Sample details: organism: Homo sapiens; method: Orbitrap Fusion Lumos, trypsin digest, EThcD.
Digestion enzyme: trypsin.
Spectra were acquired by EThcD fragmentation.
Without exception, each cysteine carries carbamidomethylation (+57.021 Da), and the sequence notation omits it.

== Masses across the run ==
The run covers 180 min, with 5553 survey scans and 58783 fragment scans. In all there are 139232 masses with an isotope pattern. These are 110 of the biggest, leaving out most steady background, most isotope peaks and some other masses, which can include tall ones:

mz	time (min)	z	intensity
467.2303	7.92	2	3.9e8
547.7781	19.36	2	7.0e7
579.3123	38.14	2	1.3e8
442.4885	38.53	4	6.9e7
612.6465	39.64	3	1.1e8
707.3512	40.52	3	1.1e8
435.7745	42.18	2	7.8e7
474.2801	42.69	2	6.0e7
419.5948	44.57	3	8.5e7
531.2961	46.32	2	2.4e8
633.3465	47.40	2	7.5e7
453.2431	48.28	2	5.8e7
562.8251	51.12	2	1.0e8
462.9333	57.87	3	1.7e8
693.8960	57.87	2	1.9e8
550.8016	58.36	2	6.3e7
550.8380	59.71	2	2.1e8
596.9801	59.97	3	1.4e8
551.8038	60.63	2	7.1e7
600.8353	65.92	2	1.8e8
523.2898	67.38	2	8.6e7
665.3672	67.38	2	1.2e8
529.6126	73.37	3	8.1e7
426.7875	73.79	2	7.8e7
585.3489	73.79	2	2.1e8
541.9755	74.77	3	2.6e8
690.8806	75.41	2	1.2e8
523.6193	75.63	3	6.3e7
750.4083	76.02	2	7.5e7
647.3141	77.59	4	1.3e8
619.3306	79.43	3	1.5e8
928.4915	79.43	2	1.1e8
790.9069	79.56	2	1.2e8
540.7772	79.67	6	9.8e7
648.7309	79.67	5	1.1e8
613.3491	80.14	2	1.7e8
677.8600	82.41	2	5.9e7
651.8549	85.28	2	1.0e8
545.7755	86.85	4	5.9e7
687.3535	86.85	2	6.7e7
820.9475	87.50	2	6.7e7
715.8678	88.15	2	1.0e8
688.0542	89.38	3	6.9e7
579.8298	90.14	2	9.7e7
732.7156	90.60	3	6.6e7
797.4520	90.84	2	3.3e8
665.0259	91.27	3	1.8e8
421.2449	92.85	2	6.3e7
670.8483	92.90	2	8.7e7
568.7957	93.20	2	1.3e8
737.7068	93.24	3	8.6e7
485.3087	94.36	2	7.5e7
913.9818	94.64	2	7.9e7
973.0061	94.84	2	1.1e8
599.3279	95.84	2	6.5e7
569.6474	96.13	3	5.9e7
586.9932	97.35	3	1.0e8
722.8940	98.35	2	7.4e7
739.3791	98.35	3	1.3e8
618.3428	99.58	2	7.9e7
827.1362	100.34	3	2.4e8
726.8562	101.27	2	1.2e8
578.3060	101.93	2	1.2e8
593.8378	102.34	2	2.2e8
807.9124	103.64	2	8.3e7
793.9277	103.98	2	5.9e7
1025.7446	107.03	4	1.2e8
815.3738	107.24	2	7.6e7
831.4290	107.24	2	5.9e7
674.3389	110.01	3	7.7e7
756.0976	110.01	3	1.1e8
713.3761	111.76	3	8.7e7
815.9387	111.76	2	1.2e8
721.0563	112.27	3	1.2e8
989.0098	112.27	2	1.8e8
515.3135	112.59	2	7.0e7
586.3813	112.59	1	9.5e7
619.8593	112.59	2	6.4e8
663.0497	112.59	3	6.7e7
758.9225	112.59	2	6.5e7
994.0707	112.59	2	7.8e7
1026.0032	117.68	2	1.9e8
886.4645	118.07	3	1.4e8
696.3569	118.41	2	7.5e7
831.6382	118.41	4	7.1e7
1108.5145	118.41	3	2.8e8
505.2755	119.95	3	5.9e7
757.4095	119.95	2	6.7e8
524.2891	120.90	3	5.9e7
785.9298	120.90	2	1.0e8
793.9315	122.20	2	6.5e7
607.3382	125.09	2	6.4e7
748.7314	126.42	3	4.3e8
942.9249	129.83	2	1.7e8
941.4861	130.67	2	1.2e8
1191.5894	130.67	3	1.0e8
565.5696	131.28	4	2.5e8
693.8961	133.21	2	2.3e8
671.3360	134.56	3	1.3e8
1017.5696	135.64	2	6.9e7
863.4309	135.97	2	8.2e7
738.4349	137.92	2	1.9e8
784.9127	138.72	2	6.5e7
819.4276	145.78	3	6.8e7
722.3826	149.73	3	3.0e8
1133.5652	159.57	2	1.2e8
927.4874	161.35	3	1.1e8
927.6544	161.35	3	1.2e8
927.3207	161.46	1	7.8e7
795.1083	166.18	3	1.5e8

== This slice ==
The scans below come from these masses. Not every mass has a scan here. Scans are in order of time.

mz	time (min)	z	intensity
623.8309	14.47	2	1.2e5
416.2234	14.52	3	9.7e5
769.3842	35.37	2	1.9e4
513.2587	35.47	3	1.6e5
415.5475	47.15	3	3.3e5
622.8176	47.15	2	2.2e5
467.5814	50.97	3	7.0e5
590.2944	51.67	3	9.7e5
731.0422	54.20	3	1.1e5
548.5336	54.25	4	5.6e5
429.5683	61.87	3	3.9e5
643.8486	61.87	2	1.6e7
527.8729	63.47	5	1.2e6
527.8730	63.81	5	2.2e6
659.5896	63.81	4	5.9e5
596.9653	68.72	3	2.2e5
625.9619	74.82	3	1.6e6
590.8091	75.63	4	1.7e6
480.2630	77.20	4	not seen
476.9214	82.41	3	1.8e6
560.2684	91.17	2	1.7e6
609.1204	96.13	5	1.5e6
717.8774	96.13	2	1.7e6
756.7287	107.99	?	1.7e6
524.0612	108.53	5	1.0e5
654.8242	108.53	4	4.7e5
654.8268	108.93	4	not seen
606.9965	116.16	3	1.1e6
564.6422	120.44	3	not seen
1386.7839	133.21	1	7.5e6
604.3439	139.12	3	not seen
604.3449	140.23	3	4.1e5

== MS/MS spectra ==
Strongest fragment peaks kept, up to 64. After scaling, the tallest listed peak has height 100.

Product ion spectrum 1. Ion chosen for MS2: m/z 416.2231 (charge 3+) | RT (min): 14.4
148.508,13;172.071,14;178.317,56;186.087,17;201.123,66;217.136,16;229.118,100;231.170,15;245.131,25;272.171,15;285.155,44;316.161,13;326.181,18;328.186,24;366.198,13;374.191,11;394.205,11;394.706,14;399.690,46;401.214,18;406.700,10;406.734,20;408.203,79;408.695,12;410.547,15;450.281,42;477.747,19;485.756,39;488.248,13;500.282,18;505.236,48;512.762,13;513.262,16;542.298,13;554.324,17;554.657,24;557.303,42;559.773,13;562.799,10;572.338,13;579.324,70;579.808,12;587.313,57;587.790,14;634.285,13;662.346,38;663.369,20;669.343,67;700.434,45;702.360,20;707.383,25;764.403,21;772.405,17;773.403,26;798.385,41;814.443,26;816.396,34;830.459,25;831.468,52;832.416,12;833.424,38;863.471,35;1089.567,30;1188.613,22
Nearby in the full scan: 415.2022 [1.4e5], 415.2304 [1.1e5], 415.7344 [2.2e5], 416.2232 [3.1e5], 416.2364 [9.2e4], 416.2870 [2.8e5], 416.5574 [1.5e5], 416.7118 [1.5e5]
Ions assigned: 272.171 y2, 401.214 y3, 500.282 y4, 557.303 y5, 485.756 y8^2+, 542.298 y9^2+, 669.343 z6, 798.385 z7, 477.747 z8^2+, 374.191 b6^2+, 488.248 b8^2+, 450.281 c3, 579.324 c4, 707.383 c5, 764.403 c6, 863.471 c7, 1089.567 c9, 410.547 p-17^3+, 285.155 int(QGV)
Top hit: YLREQGVEPR (prob. 99%)

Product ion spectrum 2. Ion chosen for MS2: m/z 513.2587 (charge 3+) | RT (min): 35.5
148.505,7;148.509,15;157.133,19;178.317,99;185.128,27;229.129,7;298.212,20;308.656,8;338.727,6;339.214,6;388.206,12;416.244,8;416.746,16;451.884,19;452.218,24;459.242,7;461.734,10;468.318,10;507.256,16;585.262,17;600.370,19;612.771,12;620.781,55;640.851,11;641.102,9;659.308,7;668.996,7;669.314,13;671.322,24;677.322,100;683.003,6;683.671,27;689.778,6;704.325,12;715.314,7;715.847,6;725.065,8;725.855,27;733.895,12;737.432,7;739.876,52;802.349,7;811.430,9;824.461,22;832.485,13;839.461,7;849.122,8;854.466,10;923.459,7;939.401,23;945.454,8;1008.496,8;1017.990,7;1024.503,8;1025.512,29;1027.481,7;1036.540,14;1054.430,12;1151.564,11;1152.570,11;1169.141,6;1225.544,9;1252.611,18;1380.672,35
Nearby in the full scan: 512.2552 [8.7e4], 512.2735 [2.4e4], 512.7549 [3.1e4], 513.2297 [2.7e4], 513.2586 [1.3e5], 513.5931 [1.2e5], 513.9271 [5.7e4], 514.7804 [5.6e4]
Ions assigned: 308.656 y5^2+, 585.262 y10^2+, 620.781 y11^2+, 677.322 y12^2+, 451.884 y12^3+, 388.206 z3, 715.314 z6, 802.349 z7, 939.401 z8, 1054.430 z9, 612.771 z11^2+, 669.314 z12^2+, 725.855 z13^2+, 185.128 b2, 298.212 b3, 468.318 b5, 461.734 b9^2+, 600.370 c6, 737.432 c7, 824.461 c8, 1036.540 c10, 1151.564 c11, 1252.611 c12, 1380.672 c13, 1225.544 z11+1, 157.133 a2, 507.256 p-18^3+, 452.218 y12^3+ 13C, 1152.570 c11 13C
Top hit: ALIAVDHSDPDTQR (prob. 99%)

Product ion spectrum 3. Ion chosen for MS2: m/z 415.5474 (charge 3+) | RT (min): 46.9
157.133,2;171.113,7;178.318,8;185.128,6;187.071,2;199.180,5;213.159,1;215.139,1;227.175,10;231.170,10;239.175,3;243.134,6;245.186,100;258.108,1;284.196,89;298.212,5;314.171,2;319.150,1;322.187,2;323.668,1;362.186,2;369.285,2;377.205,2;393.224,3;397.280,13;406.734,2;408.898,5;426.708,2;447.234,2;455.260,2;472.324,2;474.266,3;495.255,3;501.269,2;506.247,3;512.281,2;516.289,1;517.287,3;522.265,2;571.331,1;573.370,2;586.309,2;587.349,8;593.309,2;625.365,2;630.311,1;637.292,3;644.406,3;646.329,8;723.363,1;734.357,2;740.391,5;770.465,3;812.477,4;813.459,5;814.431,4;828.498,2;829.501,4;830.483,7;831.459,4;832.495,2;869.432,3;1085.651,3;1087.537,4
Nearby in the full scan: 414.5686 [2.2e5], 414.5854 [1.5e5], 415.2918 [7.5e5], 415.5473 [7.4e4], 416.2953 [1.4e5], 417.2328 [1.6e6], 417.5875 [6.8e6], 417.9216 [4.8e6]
Ions assigned: 322.187 y2, 393.224 y3, 522.265 y4, 637.292 y5, 319.150 y5^2+, 377.205 z3, 506.247 z4, 734.357 z6, 495.255 b5, 723.363 b7, 362.186 b7^2+, 426.708 b8^2+, 512.281 c5, 625.365 c6, 740.391 c7, 869.432 c8, 1087.537 c10
Top hit: KGPPDLDEAFR (prob. 90%)

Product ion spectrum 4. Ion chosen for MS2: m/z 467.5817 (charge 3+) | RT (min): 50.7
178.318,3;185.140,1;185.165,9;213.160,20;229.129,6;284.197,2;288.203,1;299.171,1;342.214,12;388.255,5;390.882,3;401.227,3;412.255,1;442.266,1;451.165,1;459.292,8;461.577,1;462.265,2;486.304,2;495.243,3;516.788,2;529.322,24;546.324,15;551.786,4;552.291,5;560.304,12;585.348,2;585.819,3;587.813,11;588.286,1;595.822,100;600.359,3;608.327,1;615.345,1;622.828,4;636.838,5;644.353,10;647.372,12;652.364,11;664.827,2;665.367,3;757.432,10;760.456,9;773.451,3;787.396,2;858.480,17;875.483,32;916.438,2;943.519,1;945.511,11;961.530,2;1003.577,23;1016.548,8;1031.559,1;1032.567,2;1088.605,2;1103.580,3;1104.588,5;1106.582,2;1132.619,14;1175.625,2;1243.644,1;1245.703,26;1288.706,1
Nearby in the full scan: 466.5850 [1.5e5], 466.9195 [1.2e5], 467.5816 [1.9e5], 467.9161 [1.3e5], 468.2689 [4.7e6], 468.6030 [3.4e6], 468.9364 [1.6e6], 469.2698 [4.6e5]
Ions assigned: 495.243 y8^2+, 551.786 y9^2+, 608.327 y10^2+, 636.838 y11^2+, 787.396 z6, 916.438 z7, 299.171 b4, 412.255 b5, 486.304 c6, 615.345 c7, 943.519 c10, 1106.582 c11, 1243.644 c12, 588.286 z4+1, 461.577 p-18^3+, 552.291 y9^2+ 13C
Top hit: GAGLLGETVQYHR (prob. 90%)
Probably co-isolated: VLASASTLDKELR (3+, m/z 468.27): 213.160 b2, 284.197 b3, 288.203 y2, 442.266 b5, 773.451 y6, 961.530 y8, 1032.567 y9

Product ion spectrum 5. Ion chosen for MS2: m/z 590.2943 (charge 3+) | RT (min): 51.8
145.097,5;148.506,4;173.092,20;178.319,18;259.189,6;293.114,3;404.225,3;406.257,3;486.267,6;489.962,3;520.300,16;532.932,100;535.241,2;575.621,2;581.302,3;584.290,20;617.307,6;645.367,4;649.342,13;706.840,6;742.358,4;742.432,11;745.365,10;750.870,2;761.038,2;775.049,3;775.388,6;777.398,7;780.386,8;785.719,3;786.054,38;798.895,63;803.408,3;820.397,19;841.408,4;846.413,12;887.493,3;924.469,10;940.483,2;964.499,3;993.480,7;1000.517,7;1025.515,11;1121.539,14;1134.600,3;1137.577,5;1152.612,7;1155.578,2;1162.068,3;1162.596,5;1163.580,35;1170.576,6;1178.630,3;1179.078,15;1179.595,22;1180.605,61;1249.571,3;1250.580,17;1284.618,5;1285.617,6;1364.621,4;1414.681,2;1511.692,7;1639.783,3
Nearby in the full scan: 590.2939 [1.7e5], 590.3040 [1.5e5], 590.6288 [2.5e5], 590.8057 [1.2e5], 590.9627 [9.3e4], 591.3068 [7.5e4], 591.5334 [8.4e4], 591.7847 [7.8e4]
Ions assigned: 940.483 y7, 798.895 y13^2+, 532.932 y13^3+, 259.189 z2, 406.257 z3, 520.300 z4, 649.342 z5, 777.398 z6, 924.469 z7, 1025.515 z8, 1284.618 z10, 706.840 z11^2+, 742.358 z12^2+, 841.408 z14^2+, 173.092 b2, 486.267 c5, 617.307 c6, 745.365 c7, 846.413 c8, 993.480 c9, 1121.539 c10, 1250.580 c11, 1364.621 c12, 1511.692 c13, 1639.783 c14, 820.397 c14^2+, 1285.617 z10+1, 1249.571 c11-1, 145.097 a2, 584.290 p-18^3+
Top hit: ATPAQMQTFQENFKK (prob. 99%)
Probably co-isolated: YEELQITAGR (2+, m/z 590.30): 293.114 b2, 404.225 y4, 535.241 b4, 645.367 y6, 887.493 y8

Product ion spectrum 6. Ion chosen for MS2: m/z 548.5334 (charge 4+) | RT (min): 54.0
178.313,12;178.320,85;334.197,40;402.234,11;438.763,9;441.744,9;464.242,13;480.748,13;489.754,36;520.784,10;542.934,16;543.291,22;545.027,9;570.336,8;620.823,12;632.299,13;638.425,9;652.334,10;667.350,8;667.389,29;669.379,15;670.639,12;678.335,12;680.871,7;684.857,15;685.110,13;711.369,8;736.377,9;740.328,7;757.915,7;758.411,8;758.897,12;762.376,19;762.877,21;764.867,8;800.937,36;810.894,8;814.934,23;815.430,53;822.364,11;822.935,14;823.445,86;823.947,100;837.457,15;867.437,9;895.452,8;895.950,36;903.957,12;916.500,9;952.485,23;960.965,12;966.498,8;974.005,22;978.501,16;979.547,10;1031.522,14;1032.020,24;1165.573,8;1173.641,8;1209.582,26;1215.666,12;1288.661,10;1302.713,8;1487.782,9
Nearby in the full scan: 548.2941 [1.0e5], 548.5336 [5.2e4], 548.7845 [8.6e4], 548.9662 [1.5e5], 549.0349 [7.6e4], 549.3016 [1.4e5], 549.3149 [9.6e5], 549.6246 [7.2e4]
Ions assigned: 903.957 y19^2+, 669.379 z6, 520.784 z11^2+, 620.823 z13^2+, 678.335 z14^2+, 810.894 z17^2+, 867.437 z18^2+, 402.234 c4, 837.457 c9, 952.485 c10, 1209.582 c13, 762.376 c17^2+, 895.950 c20^2+, 974.005 c21^2+, 1031.522 c22^2+, 667.389 y6-18, 334.197 y6-18^2+, 895.452 y19-17^2+, 762.877 c17^2+ 13C, 1032.020 c22^2+ 13C
Top hit: VGVEGLAHGDEAGGLSGAPVRDK (prob. 99%)

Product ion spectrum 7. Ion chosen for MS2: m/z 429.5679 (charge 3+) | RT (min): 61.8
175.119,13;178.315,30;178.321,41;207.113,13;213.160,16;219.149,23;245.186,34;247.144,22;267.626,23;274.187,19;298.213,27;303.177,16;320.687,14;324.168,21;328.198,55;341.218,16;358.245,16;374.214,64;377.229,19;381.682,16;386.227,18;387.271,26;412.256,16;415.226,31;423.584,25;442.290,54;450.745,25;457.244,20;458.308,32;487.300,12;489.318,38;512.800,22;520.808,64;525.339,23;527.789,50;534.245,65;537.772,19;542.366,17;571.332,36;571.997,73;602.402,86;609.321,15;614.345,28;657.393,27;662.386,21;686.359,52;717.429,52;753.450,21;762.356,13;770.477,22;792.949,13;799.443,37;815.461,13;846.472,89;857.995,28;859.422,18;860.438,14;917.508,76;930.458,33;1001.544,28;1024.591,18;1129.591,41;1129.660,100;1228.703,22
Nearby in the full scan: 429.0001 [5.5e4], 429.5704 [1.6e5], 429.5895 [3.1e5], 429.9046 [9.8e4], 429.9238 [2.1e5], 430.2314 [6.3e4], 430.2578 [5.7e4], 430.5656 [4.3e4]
Ions assigned: 175.119 y1, 303.177 y2, 374.214 y3, 534.245 y4, 267.626 y4^2+, 324.168 y5^2+, 762.356 y6, 381.682 y6^2+, 537.772 y9^2+, 859.422 z7, 930.458 z8, 213.160 b2, 341.218 b3, 412.256 b4, 525.339 b5, 753.450 b7, 358.245 c3, 542.366 c5, 657.393 c6, 770.477 c7, 1001.544 c9
Top hit: IVQALDLCAQR (prob. 99%)

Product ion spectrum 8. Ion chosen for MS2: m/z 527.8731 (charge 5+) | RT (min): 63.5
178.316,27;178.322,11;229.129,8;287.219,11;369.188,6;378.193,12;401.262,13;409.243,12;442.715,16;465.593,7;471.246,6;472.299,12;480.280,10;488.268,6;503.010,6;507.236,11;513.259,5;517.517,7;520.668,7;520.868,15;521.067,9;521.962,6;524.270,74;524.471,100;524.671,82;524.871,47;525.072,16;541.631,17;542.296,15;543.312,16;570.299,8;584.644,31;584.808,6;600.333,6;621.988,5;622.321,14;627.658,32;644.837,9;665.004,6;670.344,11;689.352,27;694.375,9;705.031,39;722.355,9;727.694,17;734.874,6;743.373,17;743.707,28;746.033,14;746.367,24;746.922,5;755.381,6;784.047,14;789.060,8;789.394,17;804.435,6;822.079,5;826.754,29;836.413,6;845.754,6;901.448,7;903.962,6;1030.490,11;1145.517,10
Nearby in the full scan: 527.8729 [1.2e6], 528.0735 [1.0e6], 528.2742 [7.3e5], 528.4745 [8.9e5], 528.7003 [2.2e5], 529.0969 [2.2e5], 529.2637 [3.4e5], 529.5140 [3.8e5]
Ions assigned: 542.296 y9^2+, 465.593 y12^3+, 541.631 y14^3+, 584.644 y15^3+, 627.658 y16^3+, 670.344 y17^3+, 689.352 y18^3+, 727.694 y19^3+, 789.394 y21^3+, 409.243 z3, 524.270 z4, 694.375 z6, 584.808 z10^2+, 622.321 z16^3+, 665.004 z17^3+, 722.355 z19^3+, 746.033 z20^3+, 784.047 z21^3+, 570.299 b5, 755.381 b7, 378.193 b7^2+, 442.715 b8^2+, 507.236 b9^2+, 287.219 c2, 401.262 c3, 472.299 c4, 901.448 c8, 1030.490 c9, 1145.517 c10, 734.874 c13^2+, 705.031 c19^3+, 743.373 c20^3+, 789.060 c21^3+, 826.754 c22^3+, 369.188 b7-18^2+, 836.413 b15-18^2+, 524.471 p-17^5+, 524.671 p-17^5+ 13C, 524.871 p-17^5+ 13C2, 525.072 p-17^5+ 13C3, 743.707 c20^3+ 13C, 746.367 z20^3+ 13C
Top hit: RINADGQEEDIPLTHVHLGDHLR (prob. 99%)

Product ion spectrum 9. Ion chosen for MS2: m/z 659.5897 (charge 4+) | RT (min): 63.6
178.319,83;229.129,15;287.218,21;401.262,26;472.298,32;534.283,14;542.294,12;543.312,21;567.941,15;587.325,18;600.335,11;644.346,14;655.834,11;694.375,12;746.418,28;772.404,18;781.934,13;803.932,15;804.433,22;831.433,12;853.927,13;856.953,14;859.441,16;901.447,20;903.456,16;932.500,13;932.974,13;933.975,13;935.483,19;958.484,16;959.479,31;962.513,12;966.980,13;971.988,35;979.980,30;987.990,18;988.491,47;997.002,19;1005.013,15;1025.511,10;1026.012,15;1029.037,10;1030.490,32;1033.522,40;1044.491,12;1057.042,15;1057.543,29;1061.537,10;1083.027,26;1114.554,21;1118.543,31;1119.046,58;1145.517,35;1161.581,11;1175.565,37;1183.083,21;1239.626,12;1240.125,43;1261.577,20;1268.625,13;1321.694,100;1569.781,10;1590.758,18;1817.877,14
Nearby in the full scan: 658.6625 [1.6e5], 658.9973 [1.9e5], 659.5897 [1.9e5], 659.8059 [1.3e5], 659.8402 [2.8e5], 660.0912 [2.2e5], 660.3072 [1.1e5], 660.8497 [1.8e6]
The same neutral mass as scan 8, in a different charge state and at about the same time. Recurring here: that scan's c2, c3, c4, c8, c9, c10, y9^2+ and z6.
Ions assigned: 542.294 y9^2+, 1005.013 y17^2+, 1033.522 y18^2+, 1240.125 y22^2+, 694.375 z6, 831.433 z7, 534.283 z9^2+, 746.418 z13^2+, 803.932 z14^2+, 932.974 z16^2+, 997.002 z17^2+, 1025.511 z18^2+, 1083.027 z19^2+, 1118.543 z20^2+, 1175.565 z21^2+, 287.218 c2, 401.262 c3, 472.298 c4, 587.325 c5, 644.346 c6, 772.404 c7, 901.447 c8, 1030.490 c9, 1145.517 c10, 1569.781 c14, 853.927 c15^2+, 903.456 c16^2+, 971.988 c17^2+, 1057.042 c19^2+, 1114.554 c20^2+, 1183.083 c21^2+, 1239.626 c22^2+, 804.433 z14^2+ 13C, 1026.012 z18^2+ 13C, 1057.543 c19^2+ 13C, 1119.046 z20^2+ 13C
Top hit: RINADGQEEDIPLTHVHLGDHLR (prob. 99%)

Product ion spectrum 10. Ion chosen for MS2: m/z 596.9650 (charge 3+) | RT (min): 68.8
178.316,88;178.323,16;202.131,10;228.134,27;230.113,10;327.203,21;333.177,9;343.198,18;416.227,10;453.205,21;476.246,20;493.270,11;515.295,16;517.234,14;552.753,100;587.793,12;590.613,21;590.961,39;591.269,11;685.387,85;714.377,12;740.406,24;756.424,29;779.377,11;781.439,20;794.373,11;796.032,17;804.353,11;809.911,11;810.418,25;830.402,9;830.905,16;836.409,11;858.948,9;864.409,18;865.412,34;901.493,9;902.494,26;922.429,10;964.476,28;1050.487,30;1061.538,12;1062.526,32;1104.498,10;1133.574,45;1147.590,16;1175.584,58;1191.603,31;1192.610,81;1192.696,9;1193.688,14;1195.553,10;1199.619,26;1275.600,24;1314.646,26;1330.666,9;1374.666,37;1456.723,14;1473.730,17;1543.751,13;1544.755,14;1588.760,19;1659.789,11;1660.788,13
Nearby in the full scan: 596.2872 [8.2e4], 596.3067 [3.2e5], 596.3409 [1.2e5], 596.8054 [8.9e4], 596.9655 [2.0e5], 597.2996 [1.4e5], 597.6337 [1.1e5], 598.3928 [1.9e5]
Ions assigned: 333.177 y3, 685.387 y7, 343.198 y7^2+, 756.424 y8, 493.270 y10^2+, 1330.666 y13, 202.131 z2, 416.227 z4, 515.295 z5, 740.406 z8, 1199.619 z12, 1314.646 z13, 1543.751 z16, 836.409 z17^2+, 230.113 b2, 804.353 b8, 1104.498 b11, 476.246 c5, 591.269 c6, 922.429 c9, 1050.487 c10, 1275.600 c13, 1374.666 c14, 1473.730 c15, 1588.760 c16, 1659.789 c17, 1544.755 z16+1, 590.961 p-18^3+, 1660.788 c17 13C
Top hit: TQSAADVMTQAPGVVDAK (prob. 99%)

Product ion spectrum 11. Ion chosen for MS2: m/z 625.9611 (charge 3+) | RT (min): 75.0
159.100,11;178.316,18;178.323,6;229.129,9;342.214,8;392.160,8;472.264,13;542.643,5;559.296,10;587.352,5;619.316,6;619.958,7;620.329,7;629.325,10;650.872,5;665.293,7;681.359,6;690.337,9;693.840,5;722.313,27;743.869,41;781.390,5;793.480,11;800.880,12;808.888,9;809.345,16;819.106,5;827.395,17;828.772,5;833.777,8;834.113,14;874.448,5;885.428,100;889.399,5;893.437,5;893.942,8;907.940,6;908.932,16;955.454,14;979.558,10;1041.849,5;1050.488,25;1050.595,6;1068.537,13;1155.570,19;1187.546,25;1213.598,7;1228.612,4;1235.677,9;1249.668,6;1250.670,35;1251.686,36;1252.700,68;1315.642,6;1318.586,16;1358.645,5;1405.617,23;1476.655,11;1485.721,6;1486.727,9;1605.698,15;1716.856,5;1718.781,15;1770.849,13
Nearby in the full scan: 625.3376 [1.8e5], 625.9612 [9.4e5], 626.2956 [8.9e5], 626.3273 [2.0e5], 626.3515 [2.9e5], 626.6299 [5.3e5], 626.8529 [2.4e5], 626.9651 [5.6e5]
Ions assigned: 1228.612 y11, 1315.642 y12, 808.888 y15^2+, 159.100 z1, 472.264 z4, 559.296 z5, 690.337 z6, 827.395 z7, 955.454 z8, 1068.537 z9, 1155.570 z10, 1485.721 z14, 800.880 z15^2+, 392.160 c3, 665.293 c6, 722.313 c7, 809.345 c8, 1050.488 c10, 1187.546 c11, 1318.586 c12, 1405.617 c13, 1476.655 c14, 1605.698 c15, 1718.781 c16, 1213.598 z11+1, 1486.727 z14+1, 619.958 p-18^3+
Top hit: CVDSVSGSLQHMSAELR (prob. 99%)

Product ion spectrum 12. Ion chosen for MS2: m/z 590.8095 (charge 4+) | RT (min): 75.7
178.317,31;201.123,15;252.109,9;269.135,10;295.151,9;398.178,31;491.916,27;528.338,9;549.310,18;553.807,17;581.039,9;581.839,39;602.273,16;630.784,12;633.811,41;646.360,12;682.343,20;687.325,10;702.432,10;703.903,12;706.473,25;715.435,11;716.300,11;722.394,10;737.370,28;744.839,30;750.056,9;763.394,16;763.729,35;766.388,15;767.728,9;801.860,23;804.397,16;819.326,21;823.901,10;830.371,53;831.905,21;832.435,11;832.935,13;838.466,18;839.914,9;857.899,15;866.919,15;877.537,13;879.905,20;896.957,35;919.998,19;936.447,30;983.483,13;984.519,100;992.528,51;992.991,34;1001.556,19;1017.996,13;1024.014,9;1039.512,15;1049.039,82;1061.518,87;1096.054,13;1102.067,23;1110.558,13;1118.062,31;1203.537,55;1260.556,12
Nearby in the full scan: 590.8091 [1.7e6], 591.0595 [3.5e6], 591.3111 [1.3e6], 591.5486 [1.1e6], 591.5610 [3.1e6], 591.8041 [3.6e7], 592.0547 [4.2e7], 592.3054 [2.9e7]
Ions assigned: 831.905 y15^2+, 766.388 z14^2+, 823.901 z15^2+, 715.435 c6, 1024.014 c19^2+, 1102.067 c20^2+
Top hit: LTQILEDAVGEHAPPMVNNRR (prob. 60%); else another sequence or form (prob. 40%)

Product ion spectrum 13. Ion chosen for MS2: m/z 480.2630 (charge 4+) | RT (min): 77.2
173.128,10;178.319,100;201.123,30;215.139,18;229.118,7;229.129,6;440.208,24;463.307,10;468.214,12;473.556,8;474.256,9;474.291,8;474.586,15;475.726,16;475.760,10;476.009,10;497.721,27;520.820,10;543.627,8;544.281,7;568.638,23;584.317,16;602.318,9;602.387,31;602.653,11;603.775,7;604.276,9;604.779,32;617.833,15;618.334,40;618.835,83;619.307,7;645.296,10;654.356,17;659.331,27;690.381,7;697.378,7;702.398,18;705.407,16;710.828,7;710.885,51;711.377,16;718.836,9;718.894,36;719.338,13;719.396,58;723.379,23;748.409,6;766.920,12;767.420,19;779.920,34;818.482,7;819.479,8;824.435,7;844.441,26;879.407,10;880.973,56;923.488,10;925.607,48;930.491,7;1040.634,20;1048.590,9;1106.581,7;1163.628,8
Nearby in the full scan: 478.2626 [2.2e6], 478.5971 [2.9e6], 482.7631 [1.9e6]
Ions assigned: 568.638 y14^3+, 602.318 y15^3+, 645.296 z5, 879.407 z7, 440.208 z7^2+, 497.721 z8^2+, 659.331 z11^2+, 723.379 z12^2+, 779.920 z13^2+, 844.441 z14^2+, 215.139 b2, 544.281 b14^3+, 474.291 c4, 602.387 c5, 925.607 c8, 463.307 c8^2+, 1040.634 c9, 520.820 c9^2+, 702.398 c12^2+, 766.920 c13^2+, 824.435 c14^2+, 880.973 c15^2+, 475.760 p-18^4+, 476.009 p-17^4+, 602.653 y15^3+ 13C, 767.420 c13^2+ 13C
Top hit: ITELKLPIDHPEEDLR (prob. 75%); else ITELKLPLDHPEEDLR (prob. 25%)
These differ only by I and L, which have the same mass.

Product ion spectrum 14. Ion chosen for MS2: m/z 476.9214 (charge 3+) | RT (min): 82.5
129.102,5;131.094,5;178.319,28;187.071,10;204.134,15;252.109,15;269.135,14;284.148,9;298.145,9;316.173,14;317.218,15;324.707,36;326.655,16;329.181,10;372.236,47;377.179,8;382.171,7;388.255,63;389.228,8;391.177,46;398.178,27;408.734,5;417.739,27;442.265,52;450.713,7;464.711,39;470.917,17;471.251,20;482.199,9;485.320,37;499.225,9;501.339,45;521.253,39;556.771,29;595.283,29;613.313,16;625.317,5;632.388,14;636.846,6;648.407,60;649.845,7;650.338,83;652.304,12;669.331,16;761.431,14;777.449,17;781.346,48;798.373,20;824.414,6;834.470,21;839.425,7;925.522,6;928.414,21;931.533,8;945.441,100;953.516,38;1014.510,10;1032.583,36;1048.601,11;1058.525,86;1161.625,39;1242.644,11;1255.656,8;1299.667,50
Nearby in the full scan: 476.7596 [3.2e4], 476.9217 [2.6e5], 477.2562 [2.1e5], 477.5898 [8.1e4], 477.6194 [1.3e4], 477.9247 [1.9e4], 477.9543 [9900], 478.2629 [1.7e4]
Ions assigned: 204.134 y2, 317.218 y3, 388.255 y4, 501.339 y5, 648.407 y6, 324.707 y6^2+, 777.449 y7, 389.228 y7^2+, 834.470 y8, 417.739 y8^2+, 1048.601 y10, 131.094 z1, 372.236 z4, 485.320 z5, 632.388 z6, 761.431 z7, 931.533 z9, 1032.583 z10, 1161.625 z11, 649.845 z12^2+, 252.109 b2, 482.199 b4, 595.283 b5, 298.145 b5^2+, 652.304 b6, 326.655 b6^2+, 781.346 b7, 391.177 b7^2+, 928.414 b8, 464.711 b8^2+, 521.253 b9^2+, 556.771 b10^2+, 613.313 b11^2+, 269.135 c2, 398.178 c3, 499.225 c4, 669.331 c6, 798.373 c7, 945.441 c8, 1058.525 c9, 1242.644 c11, 1299.667 c12, 650.338 c12^2+, 129.102 y1-18, 408.734 y8-18^2+, 382.171 b7-18^2+, 470.917 p-18^3+, 187.071 int(GE), 471.251 p-18^3+ 13C
Top hit: NHETLGEFLALGK (prob. 99%)

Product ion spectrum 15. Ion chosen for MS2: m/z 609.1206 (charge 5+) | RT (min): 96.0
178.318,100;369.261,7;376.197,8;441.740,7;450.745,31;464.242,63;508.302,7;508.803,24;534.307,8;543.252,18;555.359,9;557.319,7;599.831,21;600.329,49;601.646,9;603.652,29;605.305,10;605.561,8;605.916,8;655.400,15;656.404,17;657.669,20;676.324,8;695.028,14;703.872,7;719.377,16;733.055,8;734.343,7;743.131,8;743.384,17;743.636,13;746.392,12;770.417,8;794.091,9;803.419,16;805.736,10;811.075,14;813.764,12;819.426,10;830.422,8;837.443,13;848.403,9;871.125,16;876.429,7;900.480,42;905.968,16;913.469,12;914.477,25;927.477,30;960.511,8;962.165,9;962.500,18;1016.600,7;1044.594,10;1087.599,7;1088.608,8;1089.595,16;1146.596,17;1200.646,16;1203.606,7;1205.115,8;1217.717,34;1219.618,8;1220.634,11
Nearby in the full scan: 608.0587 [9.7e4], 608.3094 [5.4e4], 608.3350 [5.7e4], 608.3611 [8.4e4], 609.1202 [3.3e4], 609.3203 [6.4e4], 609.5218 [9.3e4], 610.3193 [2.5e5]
Ions assigned: 657.669 y17^3+, 376.197 z6^2+, 703.872 z12^2+, 803.419 z14^2+, 695.028 z18^3+, 770.417 z20^3+, 913.469 z24^3+, 746.392 b13^2+, 830.422 b22^3+, 605.305 c5, 734.343 c6, 960.511 c8, 1088.608 c9, 719.377 c12^2+, 1146.596 c20^2+, 962.165 c25^3+, 1087.599 c9-1, 962.500 c25^3+ 13C
Top hit: TWQTAELLKHPDAQTVQIVDDVSYKR (prob. 50%); else another sequence or form (prob. 50%)

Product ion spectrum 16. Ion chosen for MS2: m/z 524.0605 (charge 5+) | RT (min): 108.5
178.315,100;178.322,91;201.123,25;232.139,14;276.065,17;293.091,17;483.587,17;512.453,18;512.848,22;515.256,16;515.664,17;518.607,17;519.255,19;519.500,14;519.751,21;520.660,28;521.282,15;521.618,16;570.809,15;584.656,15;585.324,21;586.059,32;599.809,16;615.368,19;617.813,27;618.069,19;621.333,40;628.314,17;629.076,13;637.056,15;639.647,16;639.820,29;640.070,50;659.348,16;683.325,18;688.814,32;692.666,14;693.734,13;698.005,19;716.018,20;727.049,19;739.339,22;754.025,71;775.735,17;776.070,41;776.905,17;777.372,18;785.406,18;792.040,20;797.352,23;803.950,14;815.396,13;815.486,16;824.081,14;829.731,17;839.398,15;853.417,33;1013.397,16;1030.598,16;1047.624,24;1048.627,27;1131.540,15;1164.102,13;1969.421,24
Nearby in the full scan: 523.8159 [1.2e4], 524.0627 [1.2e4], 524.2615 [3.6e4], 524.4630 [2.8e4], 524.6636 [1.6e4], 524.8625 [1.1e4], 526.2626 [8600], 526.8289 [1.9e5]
Ions assigned: 659.348 z6, 570.809 z10^2+, 621.333 z11^2+, 584.656 z15^3+, 775.735 z19^3+, 276.065 b2, 293.091 c2, 1013.397 c7, 688.814 c10^2+, 739.339 c11^2+, 754.025 c18^3+, 792.040 c19^3+, 829.731 c20^3+, 776.070 z19^3+ 13C
Top hit: DCYLCHFLLHTDRPISVDNLK (prob. 90%)

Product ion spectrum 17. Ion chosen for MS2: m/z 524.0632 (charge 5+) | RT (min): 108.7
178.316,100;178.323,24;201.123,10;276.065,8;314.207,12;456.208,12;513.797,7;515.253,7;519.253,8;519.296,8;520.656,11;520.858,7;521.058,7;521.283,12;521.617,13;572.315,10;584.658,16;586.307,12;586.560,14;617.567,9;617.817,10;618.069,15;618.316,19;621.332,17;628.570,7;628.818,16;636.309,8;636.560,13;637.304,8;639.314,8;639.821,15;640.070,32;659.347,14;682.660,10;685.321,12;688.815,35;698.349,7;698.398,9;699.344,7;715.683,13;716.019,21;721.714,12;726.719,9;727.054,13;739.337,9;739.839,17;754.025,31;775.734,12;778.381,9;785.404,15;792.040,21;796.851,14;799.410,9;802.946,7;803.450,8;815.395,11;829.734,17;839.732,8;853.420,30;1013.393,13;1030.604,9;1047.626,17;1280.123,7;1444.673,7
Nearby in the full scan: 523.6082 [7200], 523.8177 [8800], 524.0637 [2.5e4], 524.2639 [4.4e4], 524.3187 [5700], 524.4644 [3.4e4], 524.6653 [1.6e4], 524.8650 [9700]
Same precursor as scan 16 and at about the same time. The peaks in common include that scan's c11^2+, c18^3+, c19^3+, c20^3+, z6, z11^2+, z15^3+ and z19^3+.
Ions assigned: 726.719 y18^3+, 572.315 z5, 659.347 z6, 621.332 z11^2+, 802.946 z14^2+, 584.658 z15^3+, 775.734 z19^3+, 276.065 b2, 1013.393 c7, 688.815 c10^2+, 739.337 c11^2+, 796.851 c12^2+, 682.660 c16^3+, 715.683 c17^3+, 754.025 c18^3+, 792.040 c19^3+, 829.734 c20^3+, 520.656 p-17^5+, 520.858 p-17^5+ 13C, 521.058 p-17^5+ 13C2, 716.019 c17^3+ 13C, 727.054 y18^3+ 13C, 803.450 z14^2+ 13C
Top hit: DCYLCHFLLHTDRPISVDNLK (prob. 90%)

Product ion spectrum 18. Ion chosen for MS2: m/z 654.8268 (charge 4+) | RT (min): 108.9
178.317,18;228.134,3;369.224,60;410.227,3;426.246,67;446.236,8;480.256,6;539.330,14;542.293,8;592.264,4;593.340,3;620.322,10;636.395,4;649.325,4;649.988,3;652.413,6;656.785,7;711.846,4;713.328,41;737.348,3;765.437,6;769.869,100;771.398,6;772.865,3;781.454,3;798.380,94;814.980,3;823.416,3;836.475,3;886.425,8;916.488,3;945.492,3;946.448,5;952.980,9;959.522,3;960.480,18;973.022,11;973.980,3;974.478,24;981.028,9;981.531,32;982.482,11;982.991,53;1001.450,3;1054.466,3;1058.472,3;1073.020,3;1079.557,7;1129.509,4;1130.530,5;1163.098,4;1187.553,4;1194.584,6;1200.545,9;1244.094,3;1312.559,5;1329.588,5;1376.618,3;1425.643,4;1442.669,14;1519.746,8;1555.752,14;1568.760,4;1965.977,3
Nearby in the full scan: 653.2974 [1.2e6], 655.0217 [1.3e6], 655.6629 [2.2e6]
Ions assigned: 1163.098 z19^2+, 1376.618 c10, 1073.020 c17^2+, 1130.530 c18^2+, 1187.553 c19^2+, 1244.094 c20^2+
Top hit: DCYLCHFLLHTDRPISVDNLK (prob. 90%)
Probably co-isolated: NLSNLPDDDGAAELLGPPR (3+, m/z 655.33): 228.134 b2, 369.224 y3, 426.246 y4, 539.330 y5, 542.293 b5, 652.413 y6, 781.454 y7, 1312.559 b13, 1425.643 b14

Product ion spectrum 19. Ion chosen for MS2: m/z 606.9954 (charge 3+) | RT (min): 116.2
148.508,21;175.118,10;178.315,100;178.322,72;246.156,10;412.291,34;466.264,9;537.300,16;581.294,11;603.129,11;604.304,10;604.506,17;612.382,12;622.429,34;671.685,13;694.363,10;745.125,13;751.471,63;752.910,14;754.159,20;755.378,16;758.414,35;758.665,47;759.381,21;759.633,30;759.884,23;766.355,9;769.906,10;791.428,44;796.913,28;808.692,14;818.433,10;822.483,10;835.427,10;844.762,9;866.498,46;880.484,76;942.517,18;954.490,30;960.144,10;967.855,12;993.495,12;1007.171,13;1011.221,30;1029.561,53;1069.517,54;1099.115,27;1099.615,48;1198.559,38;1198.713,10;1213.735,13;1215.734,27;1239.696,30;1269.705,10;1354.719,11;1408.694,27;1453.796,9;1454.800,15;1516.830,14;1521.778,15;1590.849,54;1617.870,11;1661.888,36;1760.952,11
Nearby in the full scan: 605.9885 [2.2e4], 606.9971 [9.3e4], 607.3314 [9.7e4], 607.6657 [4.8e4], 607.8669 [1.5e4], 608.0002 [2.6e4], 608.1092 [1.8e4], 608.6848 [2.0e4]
Ions assigned: 175.118 y1, 246.156 y2, 694.363 y6, 466.264 z4, 581.294 z5, 791.428 z7, 954.490 z8, 1069.517 z9, 1198.559 z10, 1408.694 z12, 1521.778 z13, 796.913 z14^2+, 412.291 c4, 622.429 c6, 751.471 c7, 866.498 c8, 1029.561 c9, 1239.696 c11, 1354.719 c12, 1453.796 c13, 1590.849 c14, 1661.888 c15, 1454.800 c13 13C
Top hit: LPALIPEDYLPDVHAR (prob. 99%)

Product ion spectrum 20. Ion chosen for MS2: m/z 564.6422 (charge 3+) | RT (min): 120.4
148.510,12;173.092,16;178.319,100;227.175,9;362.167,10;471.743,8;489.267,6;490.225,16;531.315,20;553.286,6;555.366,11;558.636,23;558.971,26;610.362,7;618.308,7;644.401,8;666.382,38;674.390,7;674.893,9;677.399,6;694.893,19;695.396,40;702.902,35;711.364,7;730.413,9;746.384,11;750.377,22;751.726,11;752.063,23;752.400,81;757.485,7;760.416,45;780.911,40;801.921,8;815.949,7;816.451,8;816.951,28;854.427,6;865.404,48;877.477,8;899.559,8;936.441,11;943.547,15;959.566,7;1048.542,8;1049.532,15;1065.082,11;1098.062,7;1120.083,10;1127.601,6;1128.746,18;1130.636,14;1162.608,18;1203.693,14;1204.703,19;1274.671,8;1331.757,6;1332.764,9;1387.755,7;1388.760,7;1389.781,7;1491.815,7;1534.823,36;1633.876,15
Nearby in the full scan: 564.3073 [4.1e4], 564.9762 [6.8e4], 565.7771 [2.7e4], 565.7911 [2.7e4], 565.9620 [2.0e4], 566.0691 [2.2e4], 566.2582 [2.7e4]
Ions assigned: 959.566 y8, 610.362 y10^2+, 674.390 y11^2+, 702.902 y12^2+, 760.416 y13^2+, 531.315 z4, 644.401 z5, 757.485 z6, 943.547 z8, 1203.693 z10, 1331.757 z11, 666.382 z11^2+, 694.893 z12^2+, 752.400 z13^2+, 173.092 b2, 362.167 c4, 490.225 c5, 750.377 c7, 865.404 c8, 936.441 c9, 1049.532 c10, 1162.608 c11, 1387.755 c13, 1534.823 c14, 1204.703 z10+1, 1332.764 z11+1, 1389.781 z12+1, 558.636 p-18^3+, 227.175 int(II), 558.971 p-18^3+ 13C, 674.893 y11^2+ 13C, 1388.760 c13 13C
Top hit: ATDGQLFDAIIKPFR (prob. 99%)

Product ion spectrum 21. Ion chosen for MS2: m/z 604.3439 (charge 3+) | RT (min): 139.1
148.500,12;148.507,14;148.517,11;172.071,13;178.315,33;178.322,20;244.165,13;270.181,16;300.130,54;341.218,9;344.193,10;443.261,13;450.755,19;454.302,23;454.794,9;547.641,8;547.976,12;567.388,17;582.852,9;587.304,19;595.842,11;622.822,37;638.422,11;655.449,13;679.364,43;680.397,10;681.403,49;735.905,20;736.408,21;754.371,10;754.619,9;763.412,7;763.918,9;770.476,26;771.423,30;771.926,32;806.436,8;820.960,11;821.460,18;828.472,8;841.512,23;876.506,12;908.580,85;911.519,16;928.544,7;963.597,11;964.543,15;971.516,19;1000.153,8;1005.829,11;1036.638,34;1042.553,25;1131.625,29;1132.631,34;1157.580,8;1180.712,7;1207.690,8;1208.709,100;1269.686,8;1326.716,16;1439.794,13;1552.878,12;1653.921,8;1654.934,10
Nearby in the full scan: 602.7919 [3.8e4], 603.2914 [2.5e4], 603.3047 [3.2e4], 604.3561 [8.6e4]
Ions assigned: 450.755 y8^2+, 587.304 y11^2+, 622.822 y12^2+, 679.364 y13^2+, 735.905 y14^2+, 771.423 y15^2+, 820.960 y16^2+, 547.641 y16^3+, 680.397 z6, 971.516 z9, 1042.553 z10, 1157.580 z11, 763.412 z15^2+, 270.181 b3, 341.218 b4, 454.302 b5, 567.388 b6, 638.422 b7, 911.519 b10, 655.449 c7, 770.476 c8, 841.512 c9, 928.544 c10, 1132.631 c12, 1269.686 c13, 1326.716 c14, 1439.794 c15, 1552.878 c16, 1653.921 c17, 681.403 z6+1, 828.472 z7+1, 1131.625 c12-1, 547.976 y16^3+ 13C, 736.408 y14^2+ 13C, 763.918 z15^2+ 13C, 771.926 y15^2+ 13C, 821.460 y16^2+ 13C, 1654.934 c17 13C
Top hit: GLVAIIADASGFHGLITR (prob. 99%)

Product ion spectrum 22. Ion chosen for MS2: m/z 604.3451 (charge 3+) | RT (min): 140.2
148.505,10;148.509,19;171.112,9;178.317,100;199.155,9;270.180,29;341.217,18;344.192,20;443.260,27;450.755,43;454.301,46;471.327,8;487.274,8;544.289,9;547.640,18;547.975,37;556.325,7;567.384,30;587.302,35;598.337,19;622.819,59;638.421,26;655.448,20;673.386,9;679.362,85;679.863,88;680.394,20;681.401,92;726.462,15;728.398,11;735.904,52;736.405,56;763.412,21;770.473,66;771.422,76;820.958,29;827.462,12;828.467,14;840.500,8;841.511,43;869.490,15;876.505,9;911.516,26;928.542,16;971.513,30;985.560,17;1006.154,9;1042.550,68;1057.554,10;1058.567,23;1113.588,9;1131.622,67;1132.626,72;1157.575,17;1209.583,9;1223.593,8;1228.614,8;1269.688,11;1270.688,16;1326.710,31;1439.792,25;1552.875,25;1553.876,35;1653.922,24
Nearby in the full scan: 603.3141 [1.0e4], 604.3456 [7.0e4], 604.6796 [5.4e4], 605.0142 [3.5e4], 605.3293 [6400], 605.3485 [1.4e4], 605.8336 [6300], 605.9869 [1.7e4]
The same precursor as scan 21. Shared peaks include that scan's y15^2+, y16^2+, y16^3+, z6, z9, z10, z11 and z15^2+.
Ions assigned: 450.755 y8^2+, 1058.567 y10, 587.302 y11^2+, 622.819 y12^2+, 679.362 y13^2+, 735.904 y14^2+, 771.422 y15^2+, 820.958 y16^2+, 547.640 y16^3+, 680.394 z6, 827.462 z7, 971.513 z9, 1042.550 z10, 1157.575 z11, 1228.614 z12, 763.412 z15^2+, 869.490 z17^2+, 171.112 b2, 270.180 b3, 341.217 b4, 454.301 b5, 567.384 b6, 638.421 b7, 911.516 b10, 471.327 c5, 655.448 c7, 770.473 c8, 841.511 c9, 928.542 c10, 985.560 c11, 1132.626 c12, 1269.688 c13, 1326.710 c14, 1439.792 c15, 1552.875 c16, 1653.922 c17, 681.401 z6+1, 828.467 z7+1, 840.500 c9-1, 1131.622 c12-1, 598.337 p-18^3+, 679.863 y13^2+ 13C, 736.405 y14^2+ 13C, 1270.688 c13 13C, 1553.876 c16 13C
Top hit: GLVAIIADASGFHGLITR (prob. 99%)

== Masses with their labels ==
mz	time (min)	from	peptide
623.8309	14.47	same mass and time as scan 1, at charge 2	YLREQGVEPR
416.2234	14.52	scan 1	YLREQGVEPR
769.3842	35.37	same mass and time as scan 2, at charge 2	ALIAVDHSDPDTQR
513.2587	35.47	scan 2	ALIAVDHSDPDTQR
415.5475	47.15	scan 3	KGPPDLDEAFR
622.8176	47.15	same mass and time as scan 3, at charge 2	KGPPDLDEAFR
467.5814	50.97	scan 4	GAGLLGETVQYHR
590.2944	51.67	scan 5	ATPAQMQTFQENFKK
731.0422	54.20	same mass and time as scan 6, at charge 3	VGVEGLAHGDEAGGLSGAPVRDK
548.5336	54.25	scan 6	VGVEGLAHGDEAGGLSGAPVRDK
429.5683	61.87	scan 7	IVQALDLCAQR
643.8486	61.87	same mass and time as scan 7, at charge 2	IVQALDLCAQR
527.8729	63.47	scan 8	RINADGQEEDIPLTHVHLGDHLR
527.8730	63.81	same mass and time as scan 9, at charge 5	RINADGQEEDIPLTHVHLGDHLR
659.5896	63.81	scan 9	RINADGQEEDIPLTHVHLGDHLR
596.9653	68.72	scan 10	TQSAADVMTQAPGVVDAK
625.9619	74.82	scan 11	CVDSVSGSLQHMSAELR
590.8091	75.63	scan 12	LTQILEDAVGEHAPPMVNNRR (uncertain)
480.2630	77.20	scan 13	ITELKLPIDHPEEDLR (I or L uncertain)
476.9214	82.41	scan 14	NHETLGEFLALGK
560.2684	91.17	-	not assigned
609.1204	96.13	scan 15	TWQTAELLKHPDAQTVQIVDDVSYKR (uncertain)
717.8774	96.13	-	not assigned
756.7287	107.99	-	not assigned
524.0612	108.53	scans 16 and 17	DCYLCHFLLHTDRPISVDNLK
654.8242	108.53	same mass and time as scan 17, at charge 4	DCYLCHFLLHTDRPISVDNLK
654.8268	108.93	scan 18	DCYLCHFLLHTDRPISVDNLK
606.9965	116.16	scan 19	LPALIPEDYLPDVHAR
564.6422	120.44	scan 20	ATDGQLFDAIIKPFR
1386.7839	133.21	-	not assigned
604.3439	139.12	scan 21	GLVAIIADASGFHGLITR
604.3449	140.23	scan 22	GLVAIIADASGFHGLITR